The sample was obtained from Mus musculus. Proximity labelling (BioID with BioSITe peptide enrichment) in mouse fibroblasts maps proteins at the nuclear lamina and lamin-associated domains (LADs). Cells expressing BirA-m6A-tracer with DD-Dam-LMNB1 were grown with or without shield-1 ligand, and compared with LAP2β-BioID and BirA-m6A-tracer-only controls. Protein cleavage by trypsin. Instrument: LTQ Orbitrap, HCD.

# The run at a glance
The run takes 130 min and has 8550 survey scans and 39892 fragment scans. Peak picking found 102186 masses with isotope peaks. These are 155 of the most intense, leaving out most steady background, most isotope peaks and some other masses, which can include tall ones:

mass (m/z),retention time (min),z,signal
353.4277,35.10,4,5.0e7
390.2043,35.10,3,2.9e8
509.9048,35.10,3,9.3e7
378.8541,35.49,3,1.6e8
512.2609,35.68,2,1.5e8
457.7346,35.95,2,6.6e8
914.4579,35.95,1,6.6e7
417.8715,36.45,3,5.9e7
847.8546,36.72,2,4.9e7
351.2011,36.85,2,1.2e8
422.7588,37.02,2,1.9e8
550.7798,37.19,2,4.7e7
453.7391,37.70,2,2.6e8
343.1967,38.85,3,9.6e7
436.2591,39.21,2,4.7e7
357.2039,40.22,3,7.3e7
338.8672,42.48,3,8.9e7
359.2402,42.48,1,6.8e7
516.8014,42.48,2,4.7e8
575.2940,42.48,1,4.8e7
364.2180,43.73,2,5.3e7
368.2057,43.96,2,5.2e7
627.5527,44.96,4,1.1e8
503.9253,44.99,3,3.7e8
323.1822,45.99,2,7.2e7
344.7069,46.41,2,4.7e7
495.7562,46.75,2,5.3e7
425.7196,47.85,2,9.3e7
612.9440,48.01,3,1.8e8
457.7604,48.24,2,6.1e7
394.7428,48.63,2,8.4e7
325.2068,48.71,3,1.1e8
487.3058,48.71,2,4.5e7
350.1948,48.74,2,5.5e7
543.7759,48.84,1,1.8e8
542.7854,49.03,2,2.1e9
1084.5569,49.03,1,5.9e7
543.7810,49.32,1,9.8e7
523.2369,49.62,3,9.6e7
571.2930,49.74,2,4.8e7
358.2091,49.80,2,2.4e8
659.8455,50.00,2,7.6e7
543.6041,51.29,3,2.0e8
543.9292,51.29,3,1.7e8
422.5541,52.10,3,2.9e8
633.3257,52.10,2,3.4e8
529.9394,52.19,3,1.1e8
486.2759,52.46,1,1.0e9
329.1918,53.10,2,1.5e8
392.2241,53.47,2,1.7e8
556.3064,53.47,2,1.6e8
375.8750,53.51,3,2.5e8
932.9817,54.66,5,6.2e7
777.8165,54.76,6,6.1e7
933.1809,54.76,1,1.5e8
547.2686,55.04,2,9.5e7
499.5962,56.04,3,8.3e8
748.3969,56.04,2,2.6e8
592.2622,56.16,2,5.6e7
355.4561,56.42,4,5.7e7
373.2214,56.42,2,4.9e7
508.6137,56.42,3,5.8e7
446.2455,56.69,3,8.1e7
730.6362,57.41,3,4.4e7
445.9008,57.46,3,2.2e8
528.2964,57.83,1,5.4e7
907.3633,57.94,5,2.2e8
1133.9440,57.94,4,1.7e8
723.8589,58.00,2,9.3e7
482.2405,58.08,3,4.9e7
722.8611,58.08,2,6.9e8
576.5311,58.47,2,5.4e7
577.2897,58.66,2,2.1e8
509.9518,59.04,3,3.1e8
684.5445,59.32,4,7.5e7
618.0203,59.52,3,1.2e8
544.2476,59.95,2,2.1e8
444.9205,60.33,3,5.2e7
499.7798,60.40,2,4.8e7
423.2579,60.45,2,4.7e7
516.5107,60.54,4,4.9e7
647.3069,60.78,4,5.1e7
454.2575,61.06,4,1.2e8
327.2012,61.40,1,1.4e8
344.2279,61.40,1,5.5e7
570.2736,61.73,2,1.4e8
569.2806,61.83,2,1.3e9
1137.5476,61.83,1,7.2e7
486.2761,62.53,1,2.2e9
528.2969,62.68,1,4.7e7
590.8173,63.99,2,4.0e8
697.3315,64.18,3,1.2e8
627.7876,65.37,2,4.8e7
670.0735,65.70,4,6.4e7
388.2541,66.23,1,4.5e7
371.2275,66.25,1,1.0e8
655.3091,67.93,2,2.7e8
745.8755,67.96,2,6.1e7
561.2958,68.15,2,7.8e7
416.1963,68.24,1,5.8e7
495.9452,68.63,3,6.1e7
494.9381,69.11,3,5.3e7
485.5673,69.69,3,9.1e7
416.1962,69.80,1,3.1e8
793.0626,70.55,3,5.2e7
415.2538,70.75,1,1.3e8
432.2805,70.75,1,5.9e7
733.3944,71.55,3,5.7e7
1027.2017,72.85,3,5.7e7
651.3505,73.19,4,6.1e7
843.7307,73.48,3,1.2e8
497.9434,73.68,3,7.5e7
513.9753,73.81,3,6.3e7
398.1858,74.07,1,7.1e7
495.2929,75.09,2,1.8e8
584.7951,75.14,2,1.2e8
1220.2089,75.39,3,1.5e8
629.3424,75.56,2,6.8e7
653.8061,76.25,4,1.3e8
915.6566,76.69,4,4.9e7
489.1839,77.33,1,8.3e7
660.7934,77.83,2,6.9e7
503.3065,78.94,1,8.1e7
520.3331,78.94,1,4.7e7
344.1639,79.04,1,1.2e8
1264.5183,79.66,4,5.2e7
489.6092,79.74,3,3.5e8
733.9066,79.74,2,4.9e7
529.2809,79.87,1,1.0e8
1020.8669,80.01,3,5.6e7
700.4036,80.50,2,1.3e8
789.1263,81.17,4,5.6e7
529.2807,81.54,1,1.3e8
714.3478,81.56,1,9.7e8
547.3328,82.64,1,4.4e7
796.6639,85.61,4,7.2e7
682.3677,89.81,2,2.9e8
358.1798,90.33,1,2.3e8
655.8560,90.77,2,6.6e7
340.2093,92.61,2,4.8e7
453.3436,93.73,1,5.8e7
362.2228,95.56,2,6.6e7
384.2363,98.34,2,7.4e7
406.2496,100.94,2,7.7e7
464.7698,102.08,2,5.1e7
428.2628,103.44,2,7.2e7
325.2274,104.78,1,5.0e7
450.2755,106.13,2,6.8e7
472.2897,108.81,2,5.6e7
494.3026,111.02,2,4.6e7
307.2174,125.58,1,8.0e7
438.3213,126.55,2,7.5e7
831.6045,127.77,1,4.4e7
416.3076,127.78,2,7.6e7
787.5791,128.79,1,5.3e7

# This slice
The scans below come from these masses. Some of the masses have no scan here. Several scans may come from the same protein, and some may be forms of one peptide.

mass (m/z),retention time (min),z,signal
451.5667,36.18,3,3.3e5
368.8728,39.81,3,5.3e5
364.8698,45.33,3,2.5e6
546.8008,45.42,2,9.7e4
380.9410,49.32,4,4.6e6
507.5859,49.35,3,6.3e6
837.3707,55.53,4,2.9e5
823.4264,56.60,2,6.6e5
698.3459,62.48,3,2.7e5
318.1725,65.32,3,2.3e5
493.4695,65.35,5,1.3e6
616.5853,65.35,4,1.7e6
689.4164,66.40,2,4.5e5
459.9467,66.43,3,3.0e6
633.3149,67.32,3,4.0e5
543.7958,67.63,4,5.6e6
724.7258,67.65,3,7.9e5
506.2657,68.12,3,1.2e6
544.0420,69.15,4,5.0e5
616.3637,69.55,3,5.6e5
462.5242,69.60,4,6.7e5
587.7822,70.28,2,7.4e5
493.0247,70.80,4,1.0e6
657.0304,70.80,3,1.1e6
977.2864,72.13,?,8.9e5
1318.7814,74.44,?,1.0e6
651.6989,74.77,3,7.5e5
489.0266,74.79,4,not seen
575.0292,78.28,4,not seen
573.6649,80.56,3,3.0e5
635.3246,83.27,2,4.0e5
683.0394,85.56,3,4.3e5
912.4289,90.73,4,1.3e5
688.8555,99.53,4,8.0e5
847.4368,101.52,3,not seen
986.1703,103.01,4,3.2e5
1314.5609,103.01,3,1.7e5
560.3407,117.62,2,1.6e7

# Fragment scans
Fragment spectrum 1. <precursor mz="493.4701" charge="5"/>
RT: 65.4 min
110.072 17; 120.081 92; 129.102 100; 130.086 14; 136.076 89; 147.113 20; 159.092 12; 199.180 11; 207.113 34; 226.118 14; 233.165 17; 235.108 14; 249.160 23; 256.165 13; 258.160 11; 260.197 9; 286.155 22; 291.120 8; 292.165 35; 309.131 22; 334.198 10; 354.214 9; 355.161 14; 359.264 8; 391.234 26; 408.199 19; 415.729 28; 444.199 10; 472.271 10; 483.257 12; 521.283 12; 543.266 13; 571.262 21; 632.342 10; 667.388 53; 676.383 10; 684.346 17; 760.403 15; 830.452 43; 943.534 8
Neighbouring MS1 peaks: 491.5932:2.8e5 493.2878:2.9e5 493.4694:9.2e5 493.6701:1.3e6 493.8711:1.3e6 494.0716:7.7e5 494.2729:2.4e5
Putative peptide: YKVWVKPGAEQSFLYGNHVLK
How sure: probable
Protein: 60S ribosome subunit biogenesis protein NIP7 homolog (Nip7, Q9CXK8)
Fragment ions: 110.072: imm(H); 120.081: imm(F); 129.102: y1-H2O; 130.086: y1-NH3; 136.076: imm(Y); 147.113: y1; 159.092: imm(W); 207.113: int SF-CO; 226.118: int PGA; 235.108: int SF; 258.160: int VW-CO; 260.197: y2; 286.155: int VW; 292.165: b2; 309.131: int GNH; 334.198: y6++; 354.214: int KPGA; 355.161: int PGAE; 359.264: y3; 391.234: b3; 408.199: int GNHV; 415.729: y7++; 472.271: y8++; 667.388: y6; 676.383: b5; 830.452: y7; 943.534: y8

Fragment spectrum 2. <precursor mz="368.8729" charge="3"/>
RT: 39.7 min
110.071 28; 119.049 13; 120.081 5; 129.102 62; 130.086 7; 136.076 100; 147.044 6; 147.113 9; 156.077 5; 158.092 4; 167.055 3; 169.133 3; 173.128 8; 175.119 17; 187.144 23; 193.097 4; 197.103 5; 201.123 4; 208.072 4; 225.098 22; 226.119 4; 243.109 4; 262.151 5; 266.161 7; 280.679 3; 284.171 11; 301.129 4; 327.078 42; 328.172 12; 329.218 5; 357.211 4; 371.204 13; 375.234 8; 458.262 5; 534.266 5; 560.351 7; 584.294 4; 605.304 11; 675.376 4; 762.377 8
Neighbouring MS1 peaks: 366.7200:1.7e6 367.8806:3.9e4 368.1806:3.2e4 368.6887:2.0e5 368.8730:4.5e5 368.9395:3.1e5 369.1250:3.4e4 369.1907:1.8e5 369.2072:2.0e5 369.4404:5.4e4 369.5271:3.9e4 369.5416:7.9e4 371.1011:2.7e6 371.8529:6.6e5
Putative peptide: TLKDLYSHK
How sure: secure
Protein: Cyclic AMP-dependent transcription factor ATF-1 (Atf1, P81269)
Fragment ions: 110.071: imm(H); 129.102: y1-H2O; 130.086: y1-NH3; 136.076: imm(Y); 147.113: y1; 187.144: a2; 197.103: int SH-CO; 225.098: int SH; 266.161: y2-H2O; 284.171: y2; 357.211: int LKD; 371.204: y3; 458.262: b4; 534.266: y4; 762.377: y6

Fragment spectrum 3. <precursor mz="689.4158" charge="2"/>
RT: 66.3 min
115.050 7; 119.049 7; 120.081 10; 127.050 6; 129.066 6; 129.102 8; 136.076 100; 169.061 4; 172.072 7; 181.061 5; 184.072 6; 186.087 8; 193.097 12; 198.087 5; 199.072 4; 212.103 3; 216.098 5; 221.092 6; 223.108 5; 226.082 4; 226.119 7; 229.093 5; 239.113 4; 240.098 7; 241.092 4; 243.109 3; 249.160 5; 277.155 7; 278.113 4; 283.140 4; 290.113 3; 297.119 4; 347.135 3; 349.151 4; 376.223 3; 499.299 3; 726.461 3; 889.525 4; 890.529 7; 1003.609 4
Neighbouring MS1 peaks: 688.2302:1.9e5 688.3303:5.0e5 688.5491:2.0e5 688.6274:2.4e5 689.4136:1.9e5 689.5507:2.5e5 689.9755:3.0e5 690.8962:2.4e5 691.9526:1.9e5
Putative peptide: LYVIYKVPQVR
How sure: secure
Protein: U2 small nuclear ribonucleoprotein A' (Snrpa1, P57784)
Fragment ions: 136.076: imm(Y); 226.119: int PQ; 249.160: a2; 277.155: b2; 376.223: b3; 499.299: y4; 726.461: y6; 889.525: y7

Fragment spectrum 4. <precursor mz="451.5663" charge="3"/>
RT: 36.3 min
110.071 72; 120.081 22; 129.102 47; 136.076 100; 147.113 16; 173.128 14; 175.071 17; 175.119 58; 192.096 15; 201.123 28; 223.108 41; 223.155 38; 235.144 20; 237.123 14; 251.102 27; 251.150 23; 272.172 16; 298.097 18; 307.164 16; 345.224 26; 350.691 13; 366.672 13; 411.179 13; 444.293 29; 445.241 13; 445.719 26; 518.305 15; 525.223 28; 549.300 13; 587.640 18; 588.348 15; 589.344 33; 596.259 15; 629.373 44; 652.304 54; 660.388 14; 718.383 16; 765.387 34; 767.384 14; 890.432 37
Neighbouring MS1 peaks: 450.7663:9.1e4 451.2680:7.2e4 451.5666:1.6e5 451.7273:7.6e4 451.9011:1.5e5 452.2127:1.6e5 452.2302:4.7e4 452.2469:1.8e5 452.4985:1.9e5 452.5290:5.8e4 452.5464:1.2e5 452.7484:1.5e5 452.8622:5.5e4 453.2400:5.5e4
Putative peptide: HC[+57.0215]INAQGQVAVR
How sure: secure
Protein: U3 small nucleolar RNA-associated protein 25 homolog (Utp25, Q8BTT6)
Fragment ions: 110.071: imm(H); 175.119: y1; 298.097: b2; 345.224: y3; 411.179: b3; 444.293: y4; 525.223: b4; 596.259: b5; 629.373: y6

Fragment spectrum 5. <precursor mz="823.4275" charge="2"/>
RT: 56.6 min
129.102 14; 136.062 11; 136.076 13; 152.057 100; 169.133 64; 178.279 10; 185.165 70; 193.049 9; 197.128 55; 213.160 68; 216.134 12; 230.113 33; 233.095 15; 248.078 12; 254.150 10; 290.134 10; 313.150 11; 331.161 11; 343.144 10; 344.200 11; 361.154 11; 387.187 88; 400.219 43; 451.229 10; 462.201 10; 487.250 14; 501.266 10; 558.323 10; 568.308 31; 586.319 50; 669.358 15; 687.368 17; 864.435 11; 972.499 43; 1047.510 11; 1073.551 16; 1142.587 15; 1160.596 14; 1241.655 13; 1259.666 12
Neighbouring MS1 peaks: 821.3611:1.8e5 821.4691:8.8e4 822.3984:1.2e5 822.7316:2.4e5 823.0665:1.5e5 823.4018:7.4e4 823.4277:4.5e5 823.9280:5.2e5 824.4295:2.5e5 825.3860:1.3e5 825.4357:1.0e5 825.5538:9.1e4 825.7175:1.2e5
Putative peptide: IVMTQTPSSKSVPVGD
How sure: probable
Fragment ions: 185.165: a2; 213.160: b2; 254.150: int PVG; 290.134: y3; 313.150: int TQT-H2O; 331.161: int TQT; 343.144: int MTQ-H2O; 344.200: b3; 361.154: int MTQ; 387.187: y4; 400.219: int PSSK; 462.201: int MTQT; 487.250: int PSSKS; 586.319: int PSSKSV; 972.499: y10; 1142.587: b11-H2O; 1160.596: b11; 1241.655: b12-H2O; 1259.666: b12

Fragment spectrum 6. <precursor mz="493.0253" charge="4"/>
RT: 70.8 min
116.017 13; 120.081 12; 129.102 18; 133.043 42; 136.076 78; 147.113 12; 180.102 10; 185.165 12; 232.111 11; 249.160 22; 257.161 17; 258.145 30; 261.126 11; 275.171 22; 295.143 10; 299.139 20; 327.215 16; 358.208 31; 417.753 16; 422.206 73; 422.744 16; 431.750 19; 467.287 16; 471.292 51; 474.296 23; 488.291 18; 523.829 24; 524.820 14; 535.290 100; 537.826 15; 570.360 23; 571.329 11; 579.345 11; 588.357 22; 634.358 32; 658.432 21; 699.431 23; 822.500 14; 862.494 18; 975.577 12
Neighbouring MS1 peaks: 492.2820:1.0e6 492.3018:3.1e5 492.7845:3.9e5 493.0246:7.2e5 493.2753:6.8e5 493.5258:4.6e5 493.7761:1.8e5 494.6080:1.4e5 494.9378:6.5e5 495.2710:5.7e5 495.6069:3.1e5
Putative peptide: LGRPFKYIVTC[+57.0215]VIM[+15.9949]QK
How sure: secure
Protein: Dynein light chain Tctex-type 1 (Dynlt1, P51807)
Fragment ions: 120.081: imm(F); 129.102: y1-H2O; 133.043: imm(C(cam)); 136.076: imm(Y); 147.113: y1; 257.161: y2-H2O; 258.145: y2-NH3; 261.126: int IM[+15.9949]; 275.171: y2; 327.215: b3; 358.208: y3-CH4SO; 422.206: y3; 422.744: b7-H2O++; 431.750: b7++; 471.292: y4-CH4SO; 488.291: b8++; 535.290: y4; 537.826: b9++; 570.360: y5-CH4SO; 571.329: b5; 579.345: b10-H2O++; 634.358: y5; 699.431: b6; 862.494: b7; 975.577: b8

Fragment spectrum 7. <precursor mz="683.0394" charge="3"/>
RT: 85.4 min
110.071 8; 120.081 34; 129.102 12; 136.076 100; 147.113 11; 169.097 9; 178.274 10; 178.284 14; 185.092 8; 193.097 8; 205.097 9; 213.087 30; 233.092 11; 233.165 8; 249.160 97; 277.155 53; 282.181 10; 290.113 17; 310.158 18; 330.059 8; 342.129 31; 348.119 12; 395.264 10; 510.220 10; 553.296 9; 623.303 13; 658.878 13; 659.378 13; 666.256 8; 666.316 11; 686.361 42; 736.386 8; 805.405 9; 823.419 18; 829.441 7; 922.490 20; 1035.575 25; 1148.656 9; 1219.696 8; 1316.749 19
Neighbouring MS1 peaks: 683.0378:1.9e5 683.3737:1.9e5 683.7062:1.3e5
Putative peptide: YILPDEPAIIVHPNWAAK
How sure: secure
Protein: Cell division cycle and apoptosis regulator protein 1 (Ccar1, Q8CH18)
Fragment ions: 110.071: imm(H); 129.102: y1-H2O; 136.076: imm(Y); 147.113: y1; 169.097: int PA; 185.092: int PD-CO; 213.087: int PD; 249.160: a2; 277.155: b2; 282.181: int PAI; 342.129: int PDE; 395.264: int PAII; 510.220: int PDEPA; 553.296: y15+++; 623.303: int PDEPAI; 658.878: y12++; 659.378: y12++ iso1; 686.361: y6; 823.419: y7; 829.441: y15++; 922.490: y8; 1035.575: y9; 1148.656: y10; 1219.696: y11; 1316.749: y12

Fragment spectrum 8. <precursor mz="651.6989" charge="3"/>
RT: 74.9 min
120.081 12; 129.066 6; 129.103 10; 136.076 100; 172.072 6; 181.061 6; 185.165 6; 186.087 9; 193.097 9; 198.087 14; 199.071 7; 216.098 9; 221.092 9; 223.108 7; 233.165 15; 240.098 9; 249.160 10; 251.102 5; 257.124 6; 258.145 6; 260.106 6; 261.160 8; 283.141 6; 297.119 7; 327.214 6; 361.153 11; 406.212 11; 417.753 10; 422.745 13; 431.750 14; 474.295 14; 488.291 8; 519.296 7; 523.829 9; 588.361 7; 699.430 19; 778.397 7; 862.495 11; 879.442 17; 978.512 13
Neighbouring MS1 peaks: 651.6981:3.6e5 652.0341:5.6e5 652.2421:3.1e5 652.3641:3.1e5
Compared with scan 6, this peptide measures about 16.00 Da lighter. The peaks in common include scan 6's b3, b6, b7, b7++ and b8++. Moved by the same mass: that scan's y3 to 406.212, y4 to 519.296.
Putative peptide: LGRPFKYIVTC[+57.0215]VIMQK
How sure: secure
Protein: Dynein light chain Tctex-type 1 (Dynlt1, P51807)
Fragment ions: 120.081: imm(F); 129.103: y1-H2O; 136.076: imm(Y); 258.145: y2-NH3; 260.106: int C[+57.0215]V; 327.214: b3; 361.153: int VTC[+57.0215]; 406.212: y3; 422.745: b7-H2O++; 431.750: b7++; 488.291: b8++; 519.296: y4; 699.430: b6; 778.397: y6; 862.495: b7; 879.442: y7; 978.512: y8

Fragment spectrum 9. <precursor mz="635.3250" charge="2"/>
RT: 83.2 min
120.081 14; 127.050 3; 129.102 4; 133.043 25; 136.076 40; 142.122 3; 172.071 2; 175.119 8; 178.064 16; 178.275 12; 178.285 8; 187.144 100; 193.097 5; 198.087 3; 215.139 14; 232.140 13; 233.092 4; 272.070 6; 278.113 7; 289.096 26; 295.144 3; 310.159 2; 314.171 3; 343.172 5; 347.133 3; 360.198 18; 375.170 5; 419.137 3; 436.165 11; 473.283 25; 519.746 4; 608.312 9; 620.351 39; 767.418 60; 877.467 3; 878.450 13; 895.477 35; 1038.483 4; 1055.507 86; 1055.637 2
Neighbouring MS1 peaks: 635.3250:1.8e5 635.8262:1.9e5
Putative peptide: TIC[+57.0215]QFFLQGR
How sure: secure
Protein: Nucleoporin NUP42 (Nup42, Q8CIC2)
Fragment ions: 120.081: imm(F); 133.043: imm(C(cam)); 175.119: y1; 187.144: a2; 215.139: b2; 232.140: y2; 289.096: int C[+57.0215]Q; 295.144: int FF; 343.172: y3-NH3; 360.198: y3; 375.170: b3; 436.165: int C[+57.0215]QF; 473.283: y4; 519.746: y8-NH3++; 620.351: y5; 767.418: y6; 878.450: y7-NH3; 895.477: y7; 1038.483: y8-NH3; 1055.507: y8

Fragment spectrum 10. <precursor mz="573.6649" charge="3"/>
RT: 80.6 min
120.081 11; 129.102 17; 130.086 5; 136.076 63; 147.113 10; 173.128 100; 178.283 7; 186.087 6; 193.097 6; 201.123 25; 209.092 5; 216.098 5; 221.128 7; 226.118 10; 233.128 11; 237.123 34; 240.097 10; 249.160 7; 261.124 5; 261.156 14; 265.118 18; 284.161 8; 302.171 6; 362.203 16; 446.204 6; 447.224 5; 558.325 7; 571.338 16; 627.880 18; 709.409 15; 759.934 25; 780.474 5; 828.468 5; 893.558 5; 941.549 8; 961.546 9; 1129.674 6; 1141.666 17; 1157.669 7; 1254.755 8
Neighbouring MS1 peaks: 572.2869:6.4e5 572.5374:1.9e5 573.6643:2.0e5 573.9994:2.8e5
Putative peptide: SLTYLSILRNPVTNK
How sure: secure
Protein: U2 small nuclear ribonucleoprotein A' (Snrpa1, P57784)
Fragment ions: 129.102: y1-H2O; 130.086: y1-NH3; 136.076: imm(Y); 147.113: y1; 173.128: a2; 201.123: b2; 216.098: int TN; 237.123: int TY-CO; 261.156: y2; 265.118: int TY; 284.161: b3-H2O; 302.171: b3; 362.203: y3; 447.224: b4-H2O; 558.325: y5; 571.338: y10++; 627.880: y11++; 709.409: y12++; 759.934: y13++; 828.468: y7; 941.549: y8; 1141.666: y10; 1254.755: y11

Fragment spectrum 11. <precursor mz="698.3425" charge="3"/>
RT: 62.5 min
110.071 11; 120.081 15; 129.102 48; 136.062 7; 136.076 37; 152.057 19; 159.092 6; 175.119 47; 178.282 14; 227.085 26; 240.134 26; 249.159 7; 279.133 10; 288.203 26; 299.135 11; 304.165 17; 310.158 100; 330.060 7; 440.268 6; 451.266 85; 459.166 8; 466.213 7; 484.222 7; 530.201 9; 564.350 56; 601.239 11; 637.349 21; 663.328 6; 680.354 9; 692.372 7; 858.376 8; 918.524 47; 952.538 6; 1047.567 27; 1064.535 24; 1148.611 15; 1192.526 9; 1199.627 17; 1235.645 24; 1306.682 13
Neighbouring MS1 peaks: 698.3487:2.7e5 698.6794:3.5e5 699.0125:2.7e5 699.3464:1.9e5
Putative peptide: EKPSNC[+57.0215]AASTEK[+226.0776]IYIR
How sure: probable
Protein: Nuclear receptor subfamily 2 group C member 2 (Nr2c2, P49117)
Fragment ions: 136.076: imm(Y); 175.119: y1; 240.134: b2-H2O; 288.203: y2; 299.135: int PSN; 451.266: y3; 459.166: int PSNC[+57.0215]; 466.213: int EK[+226.0776]-H2O; 484.222: int EK[+226.0776]; 530.201: int PSNC[+57.0215]A; 564.350: y4; 601.239: int PSNC[+57.0215]AA; 680.354: y10-H2O++; 858.376: b8; 918.524: y5; 1047.567: y6; 1148.611: y7; 1235.645: y8; 1306.682: y9

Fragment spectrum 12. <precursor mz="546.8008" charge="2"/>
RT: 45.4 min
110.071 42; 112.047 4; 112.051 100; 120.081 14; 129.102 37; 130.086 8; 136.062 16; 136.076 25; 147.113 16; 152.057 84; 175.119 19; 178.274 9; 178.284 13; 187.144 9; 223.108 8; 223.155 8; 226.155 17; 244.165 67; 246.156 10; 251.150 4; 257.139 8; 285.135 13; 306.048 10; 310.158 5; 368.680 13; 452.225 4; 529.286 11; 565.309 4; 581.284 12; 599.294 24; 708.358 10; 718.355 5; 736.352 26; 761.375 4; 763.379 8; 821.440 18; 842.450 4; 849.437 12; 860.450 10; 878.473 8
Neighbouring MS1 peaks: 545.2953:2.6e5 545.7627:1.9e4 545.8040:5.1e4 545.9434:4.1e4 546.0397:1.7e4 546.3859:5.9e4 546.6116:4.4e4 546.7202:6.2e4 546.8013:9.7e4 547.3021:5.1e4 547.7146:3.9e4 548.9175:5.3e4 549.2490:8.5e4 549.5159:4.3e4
Putative peptide: HFNSLHIPK
How sure: secure
Protein: MKIAA0187 protein (Bms1, Q6ZQH0)
Fragment ions: 110.071: imm(H); 120.081: imm(F); 129.102: y1-H2O; 130.086: y1-NH3; 147.113: y1; 226.155: y2-H2O; 244.165: y2; 257.139: a2; 285.135: b2; 368.680: b6++; 452.225: int NSLH; 581.284: b5-H2O; 599.294: b5; 708.358: a6; 736.352: b6; 821.440: a7; 849.437: b7

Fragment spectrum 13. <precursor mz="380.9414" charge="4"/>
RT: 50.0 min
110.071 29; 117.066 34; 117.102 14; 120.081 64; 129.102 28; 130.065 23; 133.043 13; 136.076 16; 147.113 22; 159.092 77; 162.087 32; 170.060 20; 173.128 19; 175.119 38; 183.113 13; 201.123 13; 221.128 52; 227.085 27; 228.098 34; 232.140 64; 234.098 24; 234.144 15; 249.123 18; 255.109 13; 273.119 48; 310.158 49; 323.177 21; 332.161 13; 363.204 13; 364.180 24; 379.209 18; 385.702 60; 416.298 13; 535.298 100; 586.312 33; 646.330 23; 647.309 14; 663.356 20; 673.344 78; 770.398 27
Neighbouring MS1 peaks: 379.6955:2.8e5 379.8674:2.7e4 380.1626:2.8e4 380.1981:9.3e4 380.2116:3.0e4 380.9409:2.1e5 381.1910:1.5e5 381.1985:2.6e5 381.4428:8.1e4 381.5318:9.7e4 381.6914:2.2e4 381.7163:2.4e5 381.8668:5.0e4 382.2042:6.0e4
Putative peptide: TFTAWC[+57.0215]NSHLRK
How sure: probable
Protein: Alpha-actinin-1 (Actn1, Q7TPR4) (or a close relative)
Fragment ions: 110.071: imm(H); 120.081: imm(F); 129.102: y1-H2O; 133.043: imm(C(cam)); 147.113: y1; 159.092: imm(W); 221.128: a2; 249.123: b2; 332.161: b3-H2O; 416.298: y3

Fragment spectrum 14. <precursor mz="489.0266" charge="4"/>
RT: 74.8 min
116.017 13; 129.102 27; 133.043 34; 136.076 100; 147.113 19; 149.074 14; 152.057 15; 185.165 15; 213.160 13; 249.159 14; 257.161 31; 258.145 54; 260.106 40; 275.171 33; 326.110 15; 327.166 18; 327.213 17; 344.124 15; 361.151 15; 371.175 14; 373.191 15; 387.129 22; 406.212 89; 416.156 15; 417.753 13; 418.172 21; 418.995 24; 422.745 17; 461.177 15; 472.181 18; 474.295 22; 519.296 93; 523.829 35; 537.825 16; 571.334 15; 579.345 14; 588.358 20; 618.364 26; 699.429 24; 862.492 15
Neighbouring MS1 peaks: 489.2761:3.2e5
Same neutral mass as scan 8, at another charge and at about the same time. Shared peaks include that scan's b3, b6, b7, y3 and y4.
Putative peptide: LGRPFKYIVTC[+57.0215]VIMQK
How sure: secure
Protein: Dynein light chain Tctex-type 1 (Dynlt1, P51807)
Fragment ions: 129.102: y1-H2O; 133.043: imm(C(cam)); 136.076: imm(Y); 147.113: y1; 185.165: int IV-CO; 213.160: int IV; 257.161: y2-H2O; 258.145: y2-NH3; 260.106: int C[+57.0215]V; 275.171: y2; 327.213: b3; 361.151: int VTC[+57.0215]; 373.191: int C[+57.0215]VI; 406.212: y3; 422.745: b7-H2O++; 519.296: y4; 537.825: b9++; 571.334: b5; 579.345: b10-H2O++; 618.364: y5; 699.429: b6; 862.492: b7

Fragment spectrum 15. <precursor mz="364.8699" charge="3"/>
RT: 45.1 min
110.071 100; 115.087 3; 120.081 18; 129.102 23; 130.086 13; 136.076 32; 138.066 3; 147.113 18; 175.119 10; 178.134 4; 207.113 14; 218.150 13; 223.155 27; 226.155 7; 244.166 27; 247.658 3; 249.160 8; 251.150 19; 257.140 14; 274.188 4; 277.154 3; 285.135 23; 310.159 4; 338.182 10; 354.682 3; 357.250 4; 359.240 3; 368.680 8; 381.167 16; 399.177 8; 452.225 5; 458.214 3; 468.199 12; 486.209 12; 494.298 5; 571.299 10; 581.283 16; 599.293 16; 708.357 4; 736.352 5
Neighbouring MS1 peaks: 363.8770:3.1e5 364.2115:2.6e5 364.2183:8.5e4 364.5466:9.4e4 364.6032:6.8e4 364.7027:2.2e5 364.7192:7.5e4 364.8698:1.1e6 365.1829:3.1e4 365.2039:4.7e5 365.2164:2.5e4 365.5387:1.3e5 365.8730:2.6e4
The same neutral mass as scan 12, in a different charge state and at about the same time. The peaks in common include that scan's b2, b5, b6, b6++, y1 and y2.
Putative peptide: HFNSLHIPK
How sure: secure
Protein: MKIAA0187 protein (Bms1, Q6ZQH0)
Fragment ions: 110.071: imm(H); 120.081: imm(F); 129.102: y1-H2O; 130.086: y1-NH3; 147.113: y1; 223.155: int LH-CO; 226.155: y2-H2O; 244.166: y2; 247.658: y4++; 251.150: int LH; 257.140: a2; 285.135: b2; 338.182: int SLH; 357.250: y3; 368.680: b6++; 381.167: b3-H2O; 399.177: b3; 452.225: int NSLH; 458.214: a4; 468.199: b4-H2O; 486.209: b4; 571.299: a5; 581.283: b5-H2O; 599.293: b5; 708.357: a6; 736.352: b6

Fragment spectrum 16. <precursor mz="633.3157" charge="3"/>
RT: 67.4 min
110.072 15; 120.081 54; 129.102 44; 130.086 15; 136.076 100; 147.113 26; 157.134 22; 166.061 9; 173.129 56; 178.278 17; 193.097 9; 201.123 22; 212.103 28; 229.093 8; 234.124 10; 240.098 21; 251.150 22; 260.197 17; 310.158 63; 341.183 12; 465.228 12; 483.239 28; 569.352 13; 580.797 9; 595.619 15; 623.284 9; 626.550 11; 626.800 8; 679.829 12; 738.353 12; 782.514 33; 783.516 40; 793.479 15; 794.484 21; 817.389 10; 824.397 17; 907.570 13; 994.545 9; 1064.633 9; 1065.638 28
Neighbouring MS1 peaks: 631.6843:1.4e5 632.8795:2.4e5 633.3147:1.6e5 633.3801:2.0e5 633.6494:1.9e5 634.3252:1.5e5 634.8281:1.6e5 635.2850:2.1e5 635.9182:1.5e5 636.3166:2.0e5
Putative peptide: LHNDRVYYVSEMMLK
How sure: probable
Protein: 60S ribosome subunit biogenesis protein NIP7 homolog (Nip7, Q9CXK8)
Fragment ions: 110.072: imm(H); 129.102: y1-H2O; 130.086: y1-NH3; 136.076: imm(Y); 147.113: y1; 251.150: b2; 260.197: y2; 580.797: b9++; 595.619: y14+++; 679.829: b11-H2O++; 738.353: y6; 824.397: y13++

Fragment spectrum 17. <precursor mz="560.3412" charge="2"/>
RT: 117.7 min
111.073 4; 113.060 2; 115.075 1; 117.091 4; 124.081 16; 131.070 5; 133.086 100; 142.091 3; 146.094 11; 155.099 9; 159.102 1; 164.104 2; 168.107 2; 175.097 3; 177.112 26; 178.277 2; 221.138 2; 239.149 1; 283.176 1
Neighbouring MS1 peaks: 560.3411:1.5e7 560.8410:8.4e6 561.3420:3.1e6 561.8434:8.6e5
Putative peptide: no confident match

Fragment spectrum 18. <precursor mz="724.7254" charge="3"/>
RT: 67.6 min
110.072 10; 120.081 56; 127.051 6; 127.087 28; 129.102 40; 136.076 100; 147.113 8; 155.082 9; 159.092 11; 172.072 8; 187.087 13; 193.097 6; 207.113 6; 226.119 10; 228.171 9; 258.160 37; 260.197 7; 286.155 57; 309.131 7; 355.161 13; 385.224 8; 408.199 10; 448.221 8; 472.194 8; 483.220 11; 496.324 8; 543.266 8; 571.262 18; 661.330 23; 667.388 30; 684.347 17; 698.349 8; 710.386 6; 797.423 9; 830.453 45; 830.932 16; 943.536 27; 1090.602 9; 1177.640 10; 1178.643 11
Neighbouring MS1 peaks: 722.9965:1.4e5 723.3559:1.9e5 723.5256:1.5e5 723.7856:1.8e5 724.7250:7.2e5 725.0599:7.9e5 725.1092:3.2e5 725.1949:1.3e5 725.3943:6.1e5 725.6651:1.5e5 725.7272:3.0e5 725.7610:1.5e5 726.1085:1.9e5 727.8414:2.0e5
Against scan 1, the neutral mass is about 291.16 Da lighter. Recurring here: scan 1's y1, y2, y7 and y8. Shifted by that mass: that scan's b5 to 385.224 (b3 here).
Putative peptide: VWVKPGAEQSFLYGNHVLK
How sure: secure
Protein: 60S ribosome subunit biogenesis protein NIP7 homolog (Nip7, Q9CXK8)
Fragment ions: 110.072: imm(H); 120.081: imm(F); 127.087: int PG-CO; 129.102: y1-H2O; 136.076: imm(Y); 147.113: y1; 155.082: int PG; 159.092: imm(W); 172.072: int GN; 226.119: int PGA; 228.171: int VK; 258.160: a2; 260.197: y2; 286.155: b2; 309.131: int GNH; 355.161: int PGAE; 385.224: b3; 408.199: int GNHV; 448.221: int LYGN; 472.194: int YGNH; 483.220: int PGAEQ; 496.324: y4; 667.388: b6; 830.453: y7; 943.536: y8; 1090.602: y9; 1177.640: y10; 1178.643: y10 iso1

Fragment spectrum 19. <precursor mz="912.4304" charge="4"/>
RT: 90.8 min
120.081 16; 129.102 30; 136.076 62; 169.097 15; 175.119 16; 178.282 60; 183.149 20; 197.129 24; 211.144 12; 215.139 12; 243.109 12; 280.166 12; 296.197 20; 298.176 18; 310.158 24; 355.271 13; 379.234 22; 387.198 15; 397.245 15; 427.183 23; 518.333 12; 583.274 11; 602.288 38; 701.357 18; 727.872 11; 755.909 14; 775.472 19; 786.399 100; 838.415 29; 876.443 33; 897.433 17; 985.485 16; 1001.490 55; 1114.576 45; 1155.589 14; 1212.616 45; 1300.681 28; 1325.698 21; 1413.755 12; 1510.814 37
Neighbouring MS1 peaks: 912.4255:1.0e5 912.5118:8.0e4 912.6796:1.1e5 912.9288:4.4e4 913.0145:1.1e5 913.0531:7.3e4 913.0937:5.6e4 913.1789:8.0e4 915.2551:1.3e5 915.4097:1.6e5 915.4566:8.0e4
Putative peptide: KLIYGTVTEDNEDEDGDPAEELGGLFHVSQPDR with an M+1 precursor
How sure: probable
Protein: MKIAA0187 protein (Bms1, Q6ZQH0)
Fragment ions: 120.081: imm(F); 136.076: imm(Y); 175.119: y1; 355.271: b3; 379.234: b7-H2O++; 387.198: y3; 427.183: int PAEE; 518.333: b4; 602.288: y5; 701.357: y6; 727.872: y13++; 775.472: b7; 838.415: y7; 876.443: y16++; 985.485: y8; 1155.589: y10; 1212.616: y11; 1325.698: y12

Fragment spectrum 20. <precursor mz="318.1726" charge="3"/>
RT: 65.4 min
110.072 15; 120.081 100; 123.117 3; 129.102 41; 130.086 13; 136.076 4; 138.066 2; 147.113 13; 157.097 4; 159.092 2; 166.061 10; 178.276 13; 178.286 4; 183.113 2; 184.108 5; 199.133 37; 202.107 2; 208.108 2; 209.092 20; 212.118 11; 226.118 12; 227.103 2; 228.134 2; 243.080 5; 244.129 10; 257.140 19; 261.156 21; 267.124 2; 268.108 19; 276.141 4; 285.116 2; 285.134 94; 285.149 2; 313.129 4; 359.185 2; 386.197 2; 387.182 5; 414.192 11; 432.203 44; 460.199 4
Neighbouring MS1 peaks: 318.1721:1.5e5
Putative peptide: FHFFINK
How sure: probable
Protein: U3 small nucleolar RNA-associated protein 25 homolog (Utp25, Q8BTT6)
Fragment ions: 110.072: imm(H); 120.081: imm(F); 129.102: y1-H2O; 130.086: y1-NH3; 147.113: y1; 228.134: int IN; 244.129: y2-NH3; 257.140: a2; 261.156: y2; 267.124: b2-H2O; 285.134: b2; 414.192: b3-H2O; 432.203: b3

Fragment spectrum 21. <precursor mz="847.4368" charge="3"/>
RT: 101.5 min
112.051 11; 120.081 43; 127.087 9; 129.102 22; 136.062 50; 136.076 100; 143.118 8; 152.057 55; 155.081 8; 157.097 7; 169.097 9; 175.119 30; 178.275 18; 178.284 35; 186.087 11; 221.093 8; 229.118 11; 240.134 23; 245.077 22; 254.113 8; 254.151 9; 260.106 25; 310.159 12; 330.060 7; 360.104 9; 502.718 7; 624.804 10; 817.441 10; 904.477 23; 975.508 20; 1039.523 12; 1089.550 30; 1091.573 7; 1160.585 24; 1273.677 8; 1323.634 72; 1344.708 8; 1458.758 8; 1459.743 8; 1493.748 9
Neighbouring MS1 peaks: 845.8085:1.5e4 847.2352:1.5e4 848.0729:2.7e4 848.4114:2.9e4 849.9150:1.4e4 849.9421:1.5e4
Putative peptide: GGPSAGDVEAIKNAIANASTLAEVER
How sure: probable
Protein: U2 small nuclear ribonucleoprotein A' (Snrpa1, P57784)
Fragment ions: 175.119: y1; 817.441: y7; 904.477: y8; 975.508: y9; 1089.550: y10; 1160.585: y11; 1273.677: y12; 1344.708: y13; 1458.758: y14

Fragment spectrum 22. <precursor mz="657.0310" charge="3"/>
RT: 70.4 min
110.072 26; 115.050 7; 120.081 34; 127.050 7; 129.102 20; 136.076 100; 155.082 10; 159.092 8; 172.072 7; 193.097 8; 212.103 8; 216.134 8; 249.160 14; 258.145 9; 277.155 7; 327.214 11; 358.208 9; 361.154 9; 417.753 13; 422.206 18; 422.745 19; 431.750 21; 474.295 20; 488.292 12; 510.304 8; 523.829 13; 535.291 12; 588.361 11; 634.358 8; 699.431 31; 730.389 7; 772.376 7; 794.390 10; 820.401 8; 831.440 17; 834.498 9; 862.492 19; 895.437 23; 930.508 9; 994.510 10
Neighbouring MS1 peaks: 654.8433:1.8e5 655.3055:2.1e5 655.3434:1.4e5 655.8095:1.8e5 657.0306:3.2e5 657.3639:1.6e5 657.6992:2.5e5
The same neutral mass as scan 6, at another charge and at about the same time. Shared peaks include scan 6's b3, b6, b7, b7++, b8++, y3, y4 and y5.
Putative peptide: LGRPFKYIVTC[+57.0215]VIM[+15.9949]QK
How sure: secure
Protein: Dynein light chain Tctex-type 1 (Dynlt1, P51807)
Fragment ions: 120.081: imm(F); 129.102: y1-H2O; 136.076: imm(Y); 249.160: int YI-CO; 258.145: y2-NH3; 277.155: int YI; 327.214: b3; 358.208: y3-CH4SO; 361.154: int VTC[+57.0215]; 422.206: y3; 422.745: b7-H2O++; 431.750: b7++; 488.292: b8++; 535.291: y4; 634.358: y5; 699.431: b6; 730.389: y6-CH4SO; 794.390: y6; 831.440: y7-CH4SO; 834.498: a7; 862.492: b7; 895.437: y7; 930.508: y8-CH4SO; 994.510: y8

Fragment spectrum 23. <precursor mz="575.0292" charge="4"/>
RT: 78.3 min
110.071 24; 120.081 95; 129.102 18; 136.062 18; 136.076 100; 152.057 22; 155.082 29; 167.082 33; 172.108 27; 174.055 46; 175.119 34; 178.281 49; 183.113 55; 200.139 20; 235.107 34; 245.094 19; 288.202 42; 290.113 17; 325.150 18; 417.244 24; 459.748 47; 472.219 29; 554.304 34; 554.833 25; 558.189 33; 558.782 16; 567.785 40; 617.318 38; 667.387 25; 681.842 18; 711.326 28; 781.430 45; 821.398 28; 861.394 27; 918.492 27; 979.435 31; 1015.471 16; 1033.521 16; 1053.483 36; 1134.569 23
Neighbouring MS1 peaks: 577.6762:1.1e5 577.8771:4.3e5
Putative peptide: QVDFLNW[+31.9898]EVTDHNLHELR
How sure: probable
Protein: U3 small nucleolar ribonucleoprotein protein IMP3 (Imp3, Q921Y2)
Fragment ions: 110.071: imm(H); 120.081: imm(F); 175.119: y1; 200.139: a2; 288.202: y2; 325.150: b3-H2O; 417.244: y3; 459.748: y7++; 472.219: b4-H2O; 554.304: y4; 558.782: y9-H2O++; 567.785: y9++; 617.318: y10++; 667.387: y5; 681.842: y11++; 781.430: y6; 918.492: y7; 1033.521: y8; 1053.483: b17-NH3++; 1134.569: y9

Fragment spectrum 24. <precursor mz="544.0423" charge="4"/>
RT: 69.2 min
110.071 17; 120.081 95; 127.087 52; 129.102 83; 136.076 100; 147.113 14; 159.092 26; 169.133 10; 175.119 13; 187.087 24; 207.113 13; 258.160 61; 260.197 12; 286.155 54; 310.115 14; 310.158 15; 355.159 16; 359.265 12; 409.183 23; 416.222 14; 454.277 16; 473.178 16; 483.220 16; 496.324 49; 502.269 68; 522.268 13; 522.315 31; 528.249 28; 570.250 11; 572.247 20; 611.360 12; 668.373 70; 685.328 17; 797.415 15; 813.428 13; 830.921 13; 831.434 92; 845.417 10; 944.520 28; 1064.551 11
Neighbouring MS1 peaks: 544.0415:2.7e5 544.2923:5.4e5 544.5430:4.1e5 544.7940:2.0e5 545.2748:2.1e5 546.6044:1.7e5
Against scan 18, this peptide measures about 0.99 Da heavier. Shared peaks include that scan's b2, y1, y2 and y4. Shifted by that mass: scan 18's y7 to 831.434, y8 to 944.520.
Putative peptide: VWVKPGAEQSFLYGN[+0.9840]HVLK
How sure: secure
Protein: 60S ribosome subunit biogenesis protein NIP7 homolog (Nip7, Q9CXK8)
Fragment ions: 110.071: imm(H); 120.081: imm(F); 129.102: y1-H2O; 136.076: imm(Y); 147.113: y1; 159.092: imm(W); 258.160: a2; 260.197: y2; 286.155: b2; 310.115: int GN[+0.9840]H; 355.159: int PGAE; 359.265: y3; 409.183: int GN[+0.9840]HV; 416.222: y7++; 473.178: int YGN[+0.9840]H; 483.220: int PGAEQ; 496.324: y4; 570.250: int PGAEQS; 668.373: y6; 830.921: y15++; 831.434: y7; 944.520: y8; 1064.551: b10-H2O

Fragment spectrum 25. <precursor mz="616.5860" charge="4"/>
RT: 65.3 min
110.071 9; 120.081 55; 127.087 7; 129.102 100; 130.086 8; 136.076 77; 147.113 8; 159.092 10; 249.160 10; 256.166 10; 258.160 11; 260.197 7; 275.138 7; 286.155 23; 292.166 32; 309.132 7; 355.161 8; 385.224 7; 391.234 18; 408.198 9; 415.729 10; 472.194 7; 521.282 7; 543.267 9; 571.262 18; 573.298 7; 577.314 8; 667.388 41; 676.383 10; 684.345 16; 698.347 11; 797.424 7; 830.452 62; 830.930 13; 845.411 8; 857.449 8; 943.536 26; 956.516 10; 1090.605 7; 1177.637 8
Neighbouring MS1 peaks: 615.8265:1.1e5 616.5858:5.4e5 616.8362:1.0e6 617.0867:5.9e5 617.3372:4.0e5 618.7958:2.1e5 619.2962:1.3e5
Same neutral mass as scan 1, in a different charge state and at about the same time. Shared peaks include that scan's b3, b5, y1, y2, y6, y7, y7++ and y8.
Putative peptide: YKVWVKPGAEQSFLYGNHVLK
How sure: secure
Protein: 60S ribosome subunit biogenesis protein NIP7 homolog (Nip7, Q9CXK8)
Fragment ions: 110.071: imm(H); 120.081: imm(F); 129.102: y1-H2O; 130.086: y1-NH3; 136.076: imm(Y); 147.113: y1; 159.092: imm(W); 258.160: int VW-CO; 260.197: y2; 275.138: b2-NH3; 286.155: int VW; 292.166: b2; 309.132: int GNH; 355.161: int PGAE; 385.224: int VWV; 391.234: b3; 408.198: int GNHV; 415.729: y7++; 472.194: int YGNH; 577.314: b4; 667.388: y6; 676.383: b5; 830.452: y7; 943.536: y8; 1090.605: y9; 1177.637: y10

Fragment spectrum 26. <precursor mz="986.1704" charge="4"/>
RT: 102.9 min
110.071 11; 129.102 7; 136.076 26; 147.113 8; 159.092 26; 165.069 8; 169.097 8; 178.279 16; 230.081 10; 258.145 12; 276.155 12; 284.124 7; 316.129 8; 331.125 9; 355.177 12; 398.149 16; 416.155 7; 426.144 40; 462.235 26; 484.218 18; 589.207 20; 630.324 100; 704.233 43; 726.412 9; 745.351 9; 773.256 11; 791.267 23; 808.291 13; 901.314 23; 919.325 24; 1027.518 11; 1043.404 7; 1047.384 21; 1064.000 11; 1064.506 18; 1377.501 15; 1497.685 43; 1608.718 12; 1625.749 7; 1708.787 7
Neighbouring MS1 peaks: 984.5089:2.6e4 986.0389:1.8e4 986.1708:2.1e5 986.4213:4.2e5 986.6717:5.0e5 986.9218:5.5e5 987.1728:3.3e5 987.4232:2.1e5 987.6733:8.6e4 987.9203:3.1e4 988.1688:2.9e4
Putative peptide: [+42.0106]-MDHYDSQQTNDYM[+15.9949]QPEEDWDRDLLLDPAWEK
How sure: probable
Protein: Alpha-actinin-1 (Actn1, Q7TPR4)
Fragment ions: 110.071: imm(H); 129.102: y1-H2O; 136.076: imm(Y); 147.113: y1; 159.092: imm(W); 169.097: int PA; 258.145: y2-H2O; 276.155: y2; 284.124: int DPA; 316.129: int WE; 331.125: int DSQ; 355.177: int PAW; 398.149: a3; 416.155: int DHY; 426.144: b3; 462.235: y3; 484.218: int PAWE; 589.207: b4; 630.324: y5; 704.233: b5; 745.351: y6; 773.256: b6-H2O; 791.267: b6; 901.314: b7-H2O; 919.325: b7; 1047.384: b8; 1064.000: y17++; 1064.506: y17++ iso1; 1377.501: b11

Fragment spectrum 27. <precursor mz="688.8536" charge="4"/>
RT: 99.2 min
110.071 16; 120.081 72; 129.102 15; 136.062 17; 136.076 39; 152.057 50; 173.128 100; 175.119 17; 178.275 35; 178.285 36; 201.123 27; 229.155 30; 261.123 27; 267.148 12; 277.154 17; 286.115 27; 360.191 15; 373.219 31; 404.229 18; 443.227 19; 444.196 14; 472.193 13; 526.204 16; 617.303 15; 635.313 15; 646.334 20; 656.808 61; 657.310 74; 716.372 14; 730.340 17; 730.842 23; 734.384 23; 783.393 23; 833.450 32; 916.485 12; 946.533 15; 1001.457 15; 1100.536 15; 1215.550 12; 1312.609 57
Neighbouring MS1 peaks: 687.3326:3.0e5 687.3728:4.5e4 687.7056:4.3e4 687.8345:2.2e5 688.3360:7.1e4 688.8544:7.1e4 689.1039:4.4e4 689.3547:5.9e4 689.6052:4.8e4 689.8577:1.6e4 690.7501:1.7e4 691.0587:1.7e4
Putative peptide: TVPAHVETVVLFFPDVW[+31.9898]HC[+57.0215]LPTR
How sure: probable
Protein: Cell division cycle and apoptosis regulator protein 1 (Ccar1, Q8CH18)
Fragment ions: 110.071: imm(H); 120.081: imm(F); 173.128: a2; 175.119: y1; 201.123: b2; 373.219: y3; 635.313: int PAHVET; 646.334: y5; 656.808: y10++; 657.310: y10++ iso1; 716.372: b7-H2O; 730.340: y11++; 730.842: y11++ iso1; 734.384: b7; 783.393: y6; 916.485: b9-H2O; 1001.457: y7; 1100.536: y8; 1215.550: y9; 1312.609: y10

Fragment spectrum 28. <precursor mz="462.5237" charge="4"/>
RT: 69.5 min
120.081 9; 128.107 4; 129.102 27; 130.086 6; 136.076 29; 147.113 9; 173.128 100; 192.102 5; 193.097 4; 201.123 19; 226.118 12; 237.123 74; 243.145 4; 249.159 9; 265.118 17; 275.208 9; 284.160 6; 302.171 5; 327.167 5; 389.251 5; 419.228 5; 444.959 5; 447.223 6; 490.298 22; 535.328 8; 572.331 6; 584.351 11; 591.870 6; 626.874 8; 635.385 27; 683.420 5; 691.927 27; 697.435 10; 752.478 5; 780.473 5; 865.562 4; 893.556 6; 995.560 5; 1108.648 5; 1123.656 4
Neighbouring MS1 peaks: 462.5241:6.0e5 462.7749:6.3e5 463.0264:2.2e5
Relative to scan 10, this peptide measures about 128.09 Da heavier. The peaks in common include scan 10's b2, b3 and y1. Shifted by that mass, divided by the ion's charge: scan 10's y2 to 389.251 (y3 here), y3 to 490.298 (y4 here), y10++ to 635.385 (y11++ here), y11++ to 691.927 (y12++ here).
Putative peptide: SLTYLSILRNPVTNKK
How sure: secure
Protein: U2 small nuclear ribonucleoprotein A' (Snrpa1, P57784)
Fragment ions: 129.102: y1-H2O; 130.086: y1-NH3; 136.076: imm(Y); 147.113: y1; 173.128: a2; 201.123: b2; 237.123: int TY-CO; 243.145: int NK; 265.118: int TY; 275.208: y2; 284.160: b3-H2O; 302.171: b3; 389.251: y3; 447.223: b4-H2O; 490.298: y4; 535.328: y9++; 591.870: y10++; 626.874: y11-NH3++; 635.385: y11++; 683.420: y12-NH3++; 691.927: y12++

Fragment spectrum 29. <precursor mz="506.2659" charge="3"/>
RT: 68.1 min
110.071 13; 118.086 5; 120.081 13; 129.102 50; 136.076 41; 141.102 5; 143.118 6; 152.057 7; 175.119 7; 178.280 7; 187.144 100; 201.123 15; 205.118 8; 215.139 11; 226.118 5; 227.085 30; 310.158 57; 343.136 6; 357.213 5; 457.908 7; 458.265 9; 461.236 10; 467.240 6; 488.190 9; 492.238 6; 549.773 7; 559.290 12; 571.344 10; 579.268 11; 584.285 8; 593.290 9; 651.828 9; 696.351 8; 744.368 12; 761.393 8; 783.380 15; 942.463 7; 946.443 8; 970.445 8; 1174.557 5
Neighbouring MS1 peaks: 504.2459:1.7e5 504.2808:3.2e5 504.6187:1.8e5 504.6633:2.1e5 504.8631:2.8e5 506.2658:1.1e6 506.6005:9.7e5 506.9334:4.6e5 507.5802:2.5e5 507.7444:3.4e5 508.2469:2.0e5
Relative to scan 2, the neutral mass is about 412.18 Da heavier. Recurring here: scan 2's b4. Shifted by that mass: that scan's y1 to 559.290 (y3 here), y2 to 696.351 (y4 here), y3 to 783.380 (y5 here), y4 to 946.443 (y6 here), y6 to 1174.557 (y8 here).
Putative peptide: TLKDLYSHK[+226.0776]SV
How sure: probable
Protein: Cyclic AMP-dependent transcription factor ATF-1 (Atf1, P81269)
Fragment ions: 110.071: imm(H); 118.086: y1; 136.076: imm(Y); 187.144: a2; 205.118: y2; 215.139: b2; 357.213: int LKD; 458.265: b4; 492.238: int HK[+226.0776]; 559.290: y3; 571.344: b5; 579.268: y8-NH3++; 651.828: y9++; 696.351: y4; 783.380: y5; 946.443: y6; 1174.557: y8

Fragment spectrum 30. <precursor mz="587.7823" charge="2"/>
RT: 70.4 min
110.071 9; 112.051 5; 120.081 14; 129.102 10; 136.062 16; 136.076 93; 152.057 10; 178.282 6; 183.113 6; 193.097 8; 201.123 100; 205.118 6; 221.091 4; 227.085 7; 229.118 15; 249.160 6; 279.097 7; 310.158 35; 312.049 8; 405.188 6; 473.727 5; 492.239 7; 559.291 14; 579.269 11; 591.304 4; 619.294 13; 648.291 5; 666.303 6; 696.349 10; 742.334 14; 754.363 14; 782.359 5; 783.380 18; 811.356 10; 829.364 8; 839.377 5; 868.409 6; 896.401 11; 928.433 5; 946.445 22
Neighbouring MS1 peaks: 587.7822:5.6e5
Against scan 29, the neutral mass is about 342.23 Da lighter. Shared peaks include that scan's y2, y3, y4, y5 and y6. Moved by the same mass: that scan's b5 to 229.118 (b2 here).
Putative peptide: DLYSHK[+226.0776]SV
How sure: probable
Protein: Cyclic AMP-dependent transcription factor ATF-1 (Atf1, P81269)
Fragment ions: 110.071: imm(H); 136.076: imm(Y); 201.123: a2; 205.118: y2; 229.118: b2; 473.727: y6++; 492.239: int HK[+226.0776]; 559.291: y3; 579.269: parent-NH3++; 666.303: int SHK[+226.0776]S; 696.349: y4; 742.334: int YSHK[+226.0776]; 783.380: y5; 928.433: y6-H2O; 946.445: y6

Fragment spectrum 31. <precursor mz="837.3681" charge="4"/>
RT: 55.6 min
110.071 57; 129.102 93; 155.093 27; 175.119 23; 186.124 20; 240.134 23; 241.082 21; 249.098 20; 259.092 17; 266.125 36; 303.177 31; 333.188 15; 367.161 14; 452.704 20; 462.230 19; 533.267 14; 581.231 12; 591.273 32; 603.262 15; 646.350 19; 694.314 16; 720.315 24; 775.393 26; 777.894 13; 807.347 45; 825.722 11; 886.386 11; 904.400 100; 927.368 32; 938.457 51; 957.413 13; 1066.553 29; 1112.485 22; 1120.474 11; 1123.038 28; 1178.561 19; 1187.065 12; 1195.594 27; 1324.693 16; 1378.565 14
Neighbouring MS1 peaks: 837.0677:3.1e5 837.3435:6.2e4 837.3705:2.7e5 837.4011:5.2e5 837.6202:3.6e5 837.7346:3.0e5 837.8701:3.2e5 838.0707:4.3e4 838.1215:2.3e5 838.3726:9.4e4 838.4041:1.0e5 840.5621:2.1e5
Putative peptide: GKPGPDTQSEDIEEEEVKEETDPSEEESAR
How sure: probable
Protein: MKIAA0187 protein (Bms1, Q6ZQH0)
Fragment ions: 175.119: y1; 186.124: b2; 333.188: y3; 367.161: int PGPD; 452.704: y8++; 462.230: y4; 591.273: y5; 720.315: y6; 807.347: y7; 886.386: y8-H2O; 904.400: y8; 1112.485: b11; 1120.474: y10; 1378.565: y12

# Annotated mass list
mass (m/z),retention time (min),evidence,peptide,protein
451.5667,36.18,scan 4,HC[+57.0215]INAQGQVAVR,Utp25
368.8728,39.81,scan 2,TLKDLYSHK,Atf1
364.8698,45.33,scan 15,HFNSLHIPK,Bms1
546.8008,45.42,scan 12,HFNSLHIPK,Bms1
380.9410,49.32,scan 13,TFTAWC[+57.0215]NSHLRK,Actn1 (or a close relative)
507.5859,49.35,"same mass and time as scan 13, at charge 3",TFTAWC[+57.0215]NSHLRK,Actn1 (or a close relative)
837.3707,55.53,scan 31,GKPGPDTQSEDIEEEEVKEETDPSEEESAR,Bms1
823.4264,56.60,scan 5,IVMTQTPSSKSVPVGD,-
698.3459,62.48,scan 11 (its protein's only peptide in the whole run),EKPSNC[+57.0215]AASTEK[+226.0776]IYIR,Nr2c2 (rests on one peptide)
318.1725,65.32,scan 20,FHFFINK,Utp25
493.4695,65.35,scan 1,YKVWVKPGAEQSFLYGNHVLK,Nip7
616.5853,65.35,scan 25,YKVWVKPGAEQSFLYGNHVLK,Nip7
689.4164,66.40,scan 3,LYVIYKVPQVR,Snrpa1
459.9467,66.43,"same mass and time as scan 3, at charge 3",LYVIYKVPQVR,Snrpa1
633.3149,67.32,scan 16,LHNDRVYYVSEMMLK,Nip7
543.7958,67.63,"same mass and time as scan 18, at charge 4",VWVKPGAEQSFLYGNHVLK,Nip7
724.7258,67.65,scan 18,VWVKPGAEQSFLYGNHVLK,Nip7
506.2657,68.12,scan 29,TLKDLYSHK[+226.0776]SV,Atf1
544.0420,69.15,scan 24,VWVKPGAEQSFLYGN[+0.9840]HVLK,Nip7
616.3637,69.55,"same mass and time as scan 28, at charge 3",SLTYLSILRNPVTNKK,Snrpa1
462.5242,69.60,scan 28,SLTYLSILRNPVTNKK,Snrpa1
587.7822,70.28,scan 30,DLYSHK[+226.0776]SV,Atf1
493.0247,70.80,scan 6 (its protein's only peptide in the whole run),LGRPFKYIVTC[+57.0215]VIM[+15.9949]QK,Dynlt1 (rests on one peptide)
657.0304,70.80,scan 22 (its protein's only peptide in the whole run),LGRPFKYIVTC[+57.0215]VIM[+15.9949]QK,Dynlt1 (rests on one peptide)
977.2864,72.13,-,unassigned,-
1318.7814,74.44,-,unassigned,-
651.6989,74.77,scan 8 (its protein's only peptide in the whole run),LGRPFKYIVTC[+57.0215]VIMQK,Dynlt1 (rests on one peptide)
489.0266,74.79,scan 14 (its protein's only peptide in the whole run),LGRPFKYIVTC[+57.0215]VIMQK,Dynlt1 (rests on one peptide)
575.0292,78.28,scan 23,QVDFLNW[+31.9898]EVTDHNLHELR,Imp3
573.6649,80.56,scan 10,SLTYLSILRNPVTNK,Snrpa1
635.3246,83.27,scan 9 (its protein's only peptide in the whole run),TIC[+57.0215]QFFLQGR,Nup42 (rests on one peptide)
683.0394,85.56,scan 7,YILPDEPAIIVHPNWAAK,Ccar1
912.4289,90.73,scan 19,KLIYGTVTEDNEDEDGDPAEELGGLFHVSQPDR with an M+1 precursor,Bms1
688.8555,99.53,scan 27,TVPAHVETVVLFFPDVW[+31.9898]HC[+57.0215]LPTR,Ccar1
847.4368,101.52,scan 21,GGPSAGDVEAIKNAIANASTLAEVER,Snrpa1
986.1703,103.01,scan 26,[+42.0106]-MDHYDSQQTNDYM[+15.9949]QPEEDWDRDLLLDPAWEK,Actn1
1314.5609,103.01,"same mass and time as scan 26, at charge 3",[+42.0106]-MDHYDSQQTNDYM[+15.9949]QPEEDWDRDLLLDPAWEK,Actn1
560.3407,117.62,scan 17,"likely a PEG-type polymer or detergent, one of a series 44.026 Da apart in neutral mass",-

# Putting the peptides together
- Scans 1, 16, 18, 24 and 25: 3 peptides of 60S ribosome subunit biogenesis protein NIP7 homolog (Nip7, Q9CXK8). These scans cover residues 39-53 and 95-115 of its 180 residues.
- Scans 2, 29 and 30: 3 peptides of Cyclic AMP-dependent transcription factor ATF-1 (Atf1, P81269). These scans cover residues 259-269 of its 269 residues.
- Scans 3, 10, 21 and 28: 4 peptides of U2 small nuclear ribonucleoprotein A' (Snrpa1, P57784). These scans cover residues 114-129, 133-143 and 194-219 of its 255 residues.
- Scans 4 and 20: 2 peptides of U3 small nucleolar RNA-associated protein 25 homolog (Utp25, Q8BTT6). These scans cover residues 565-576 and 611-617 of its 772 residues.
- Scans 7 and 27: 2 peptides of Cell division cycle and apoptosis regulator protein 1 (Ccar1, Q8CH18). These scans cover residues 558-580 and 718-735 of its 1146 residues.
- Scans 12, 15, 19 and 31: 3 peptides of MKIAA0187 protein (Bms1, Q6ZQH0). These scans cover residues 697-729, 800-829 and 1167-1175 of its 1287 residues.
- Scans 13 and 26: 2 peptides of Alpha-actinin-1 (Actn1, Q7TPR4). These scans cover residues 1-31 and 36-47 of its 892 residues. 1 of the peptides could also come from a close relative.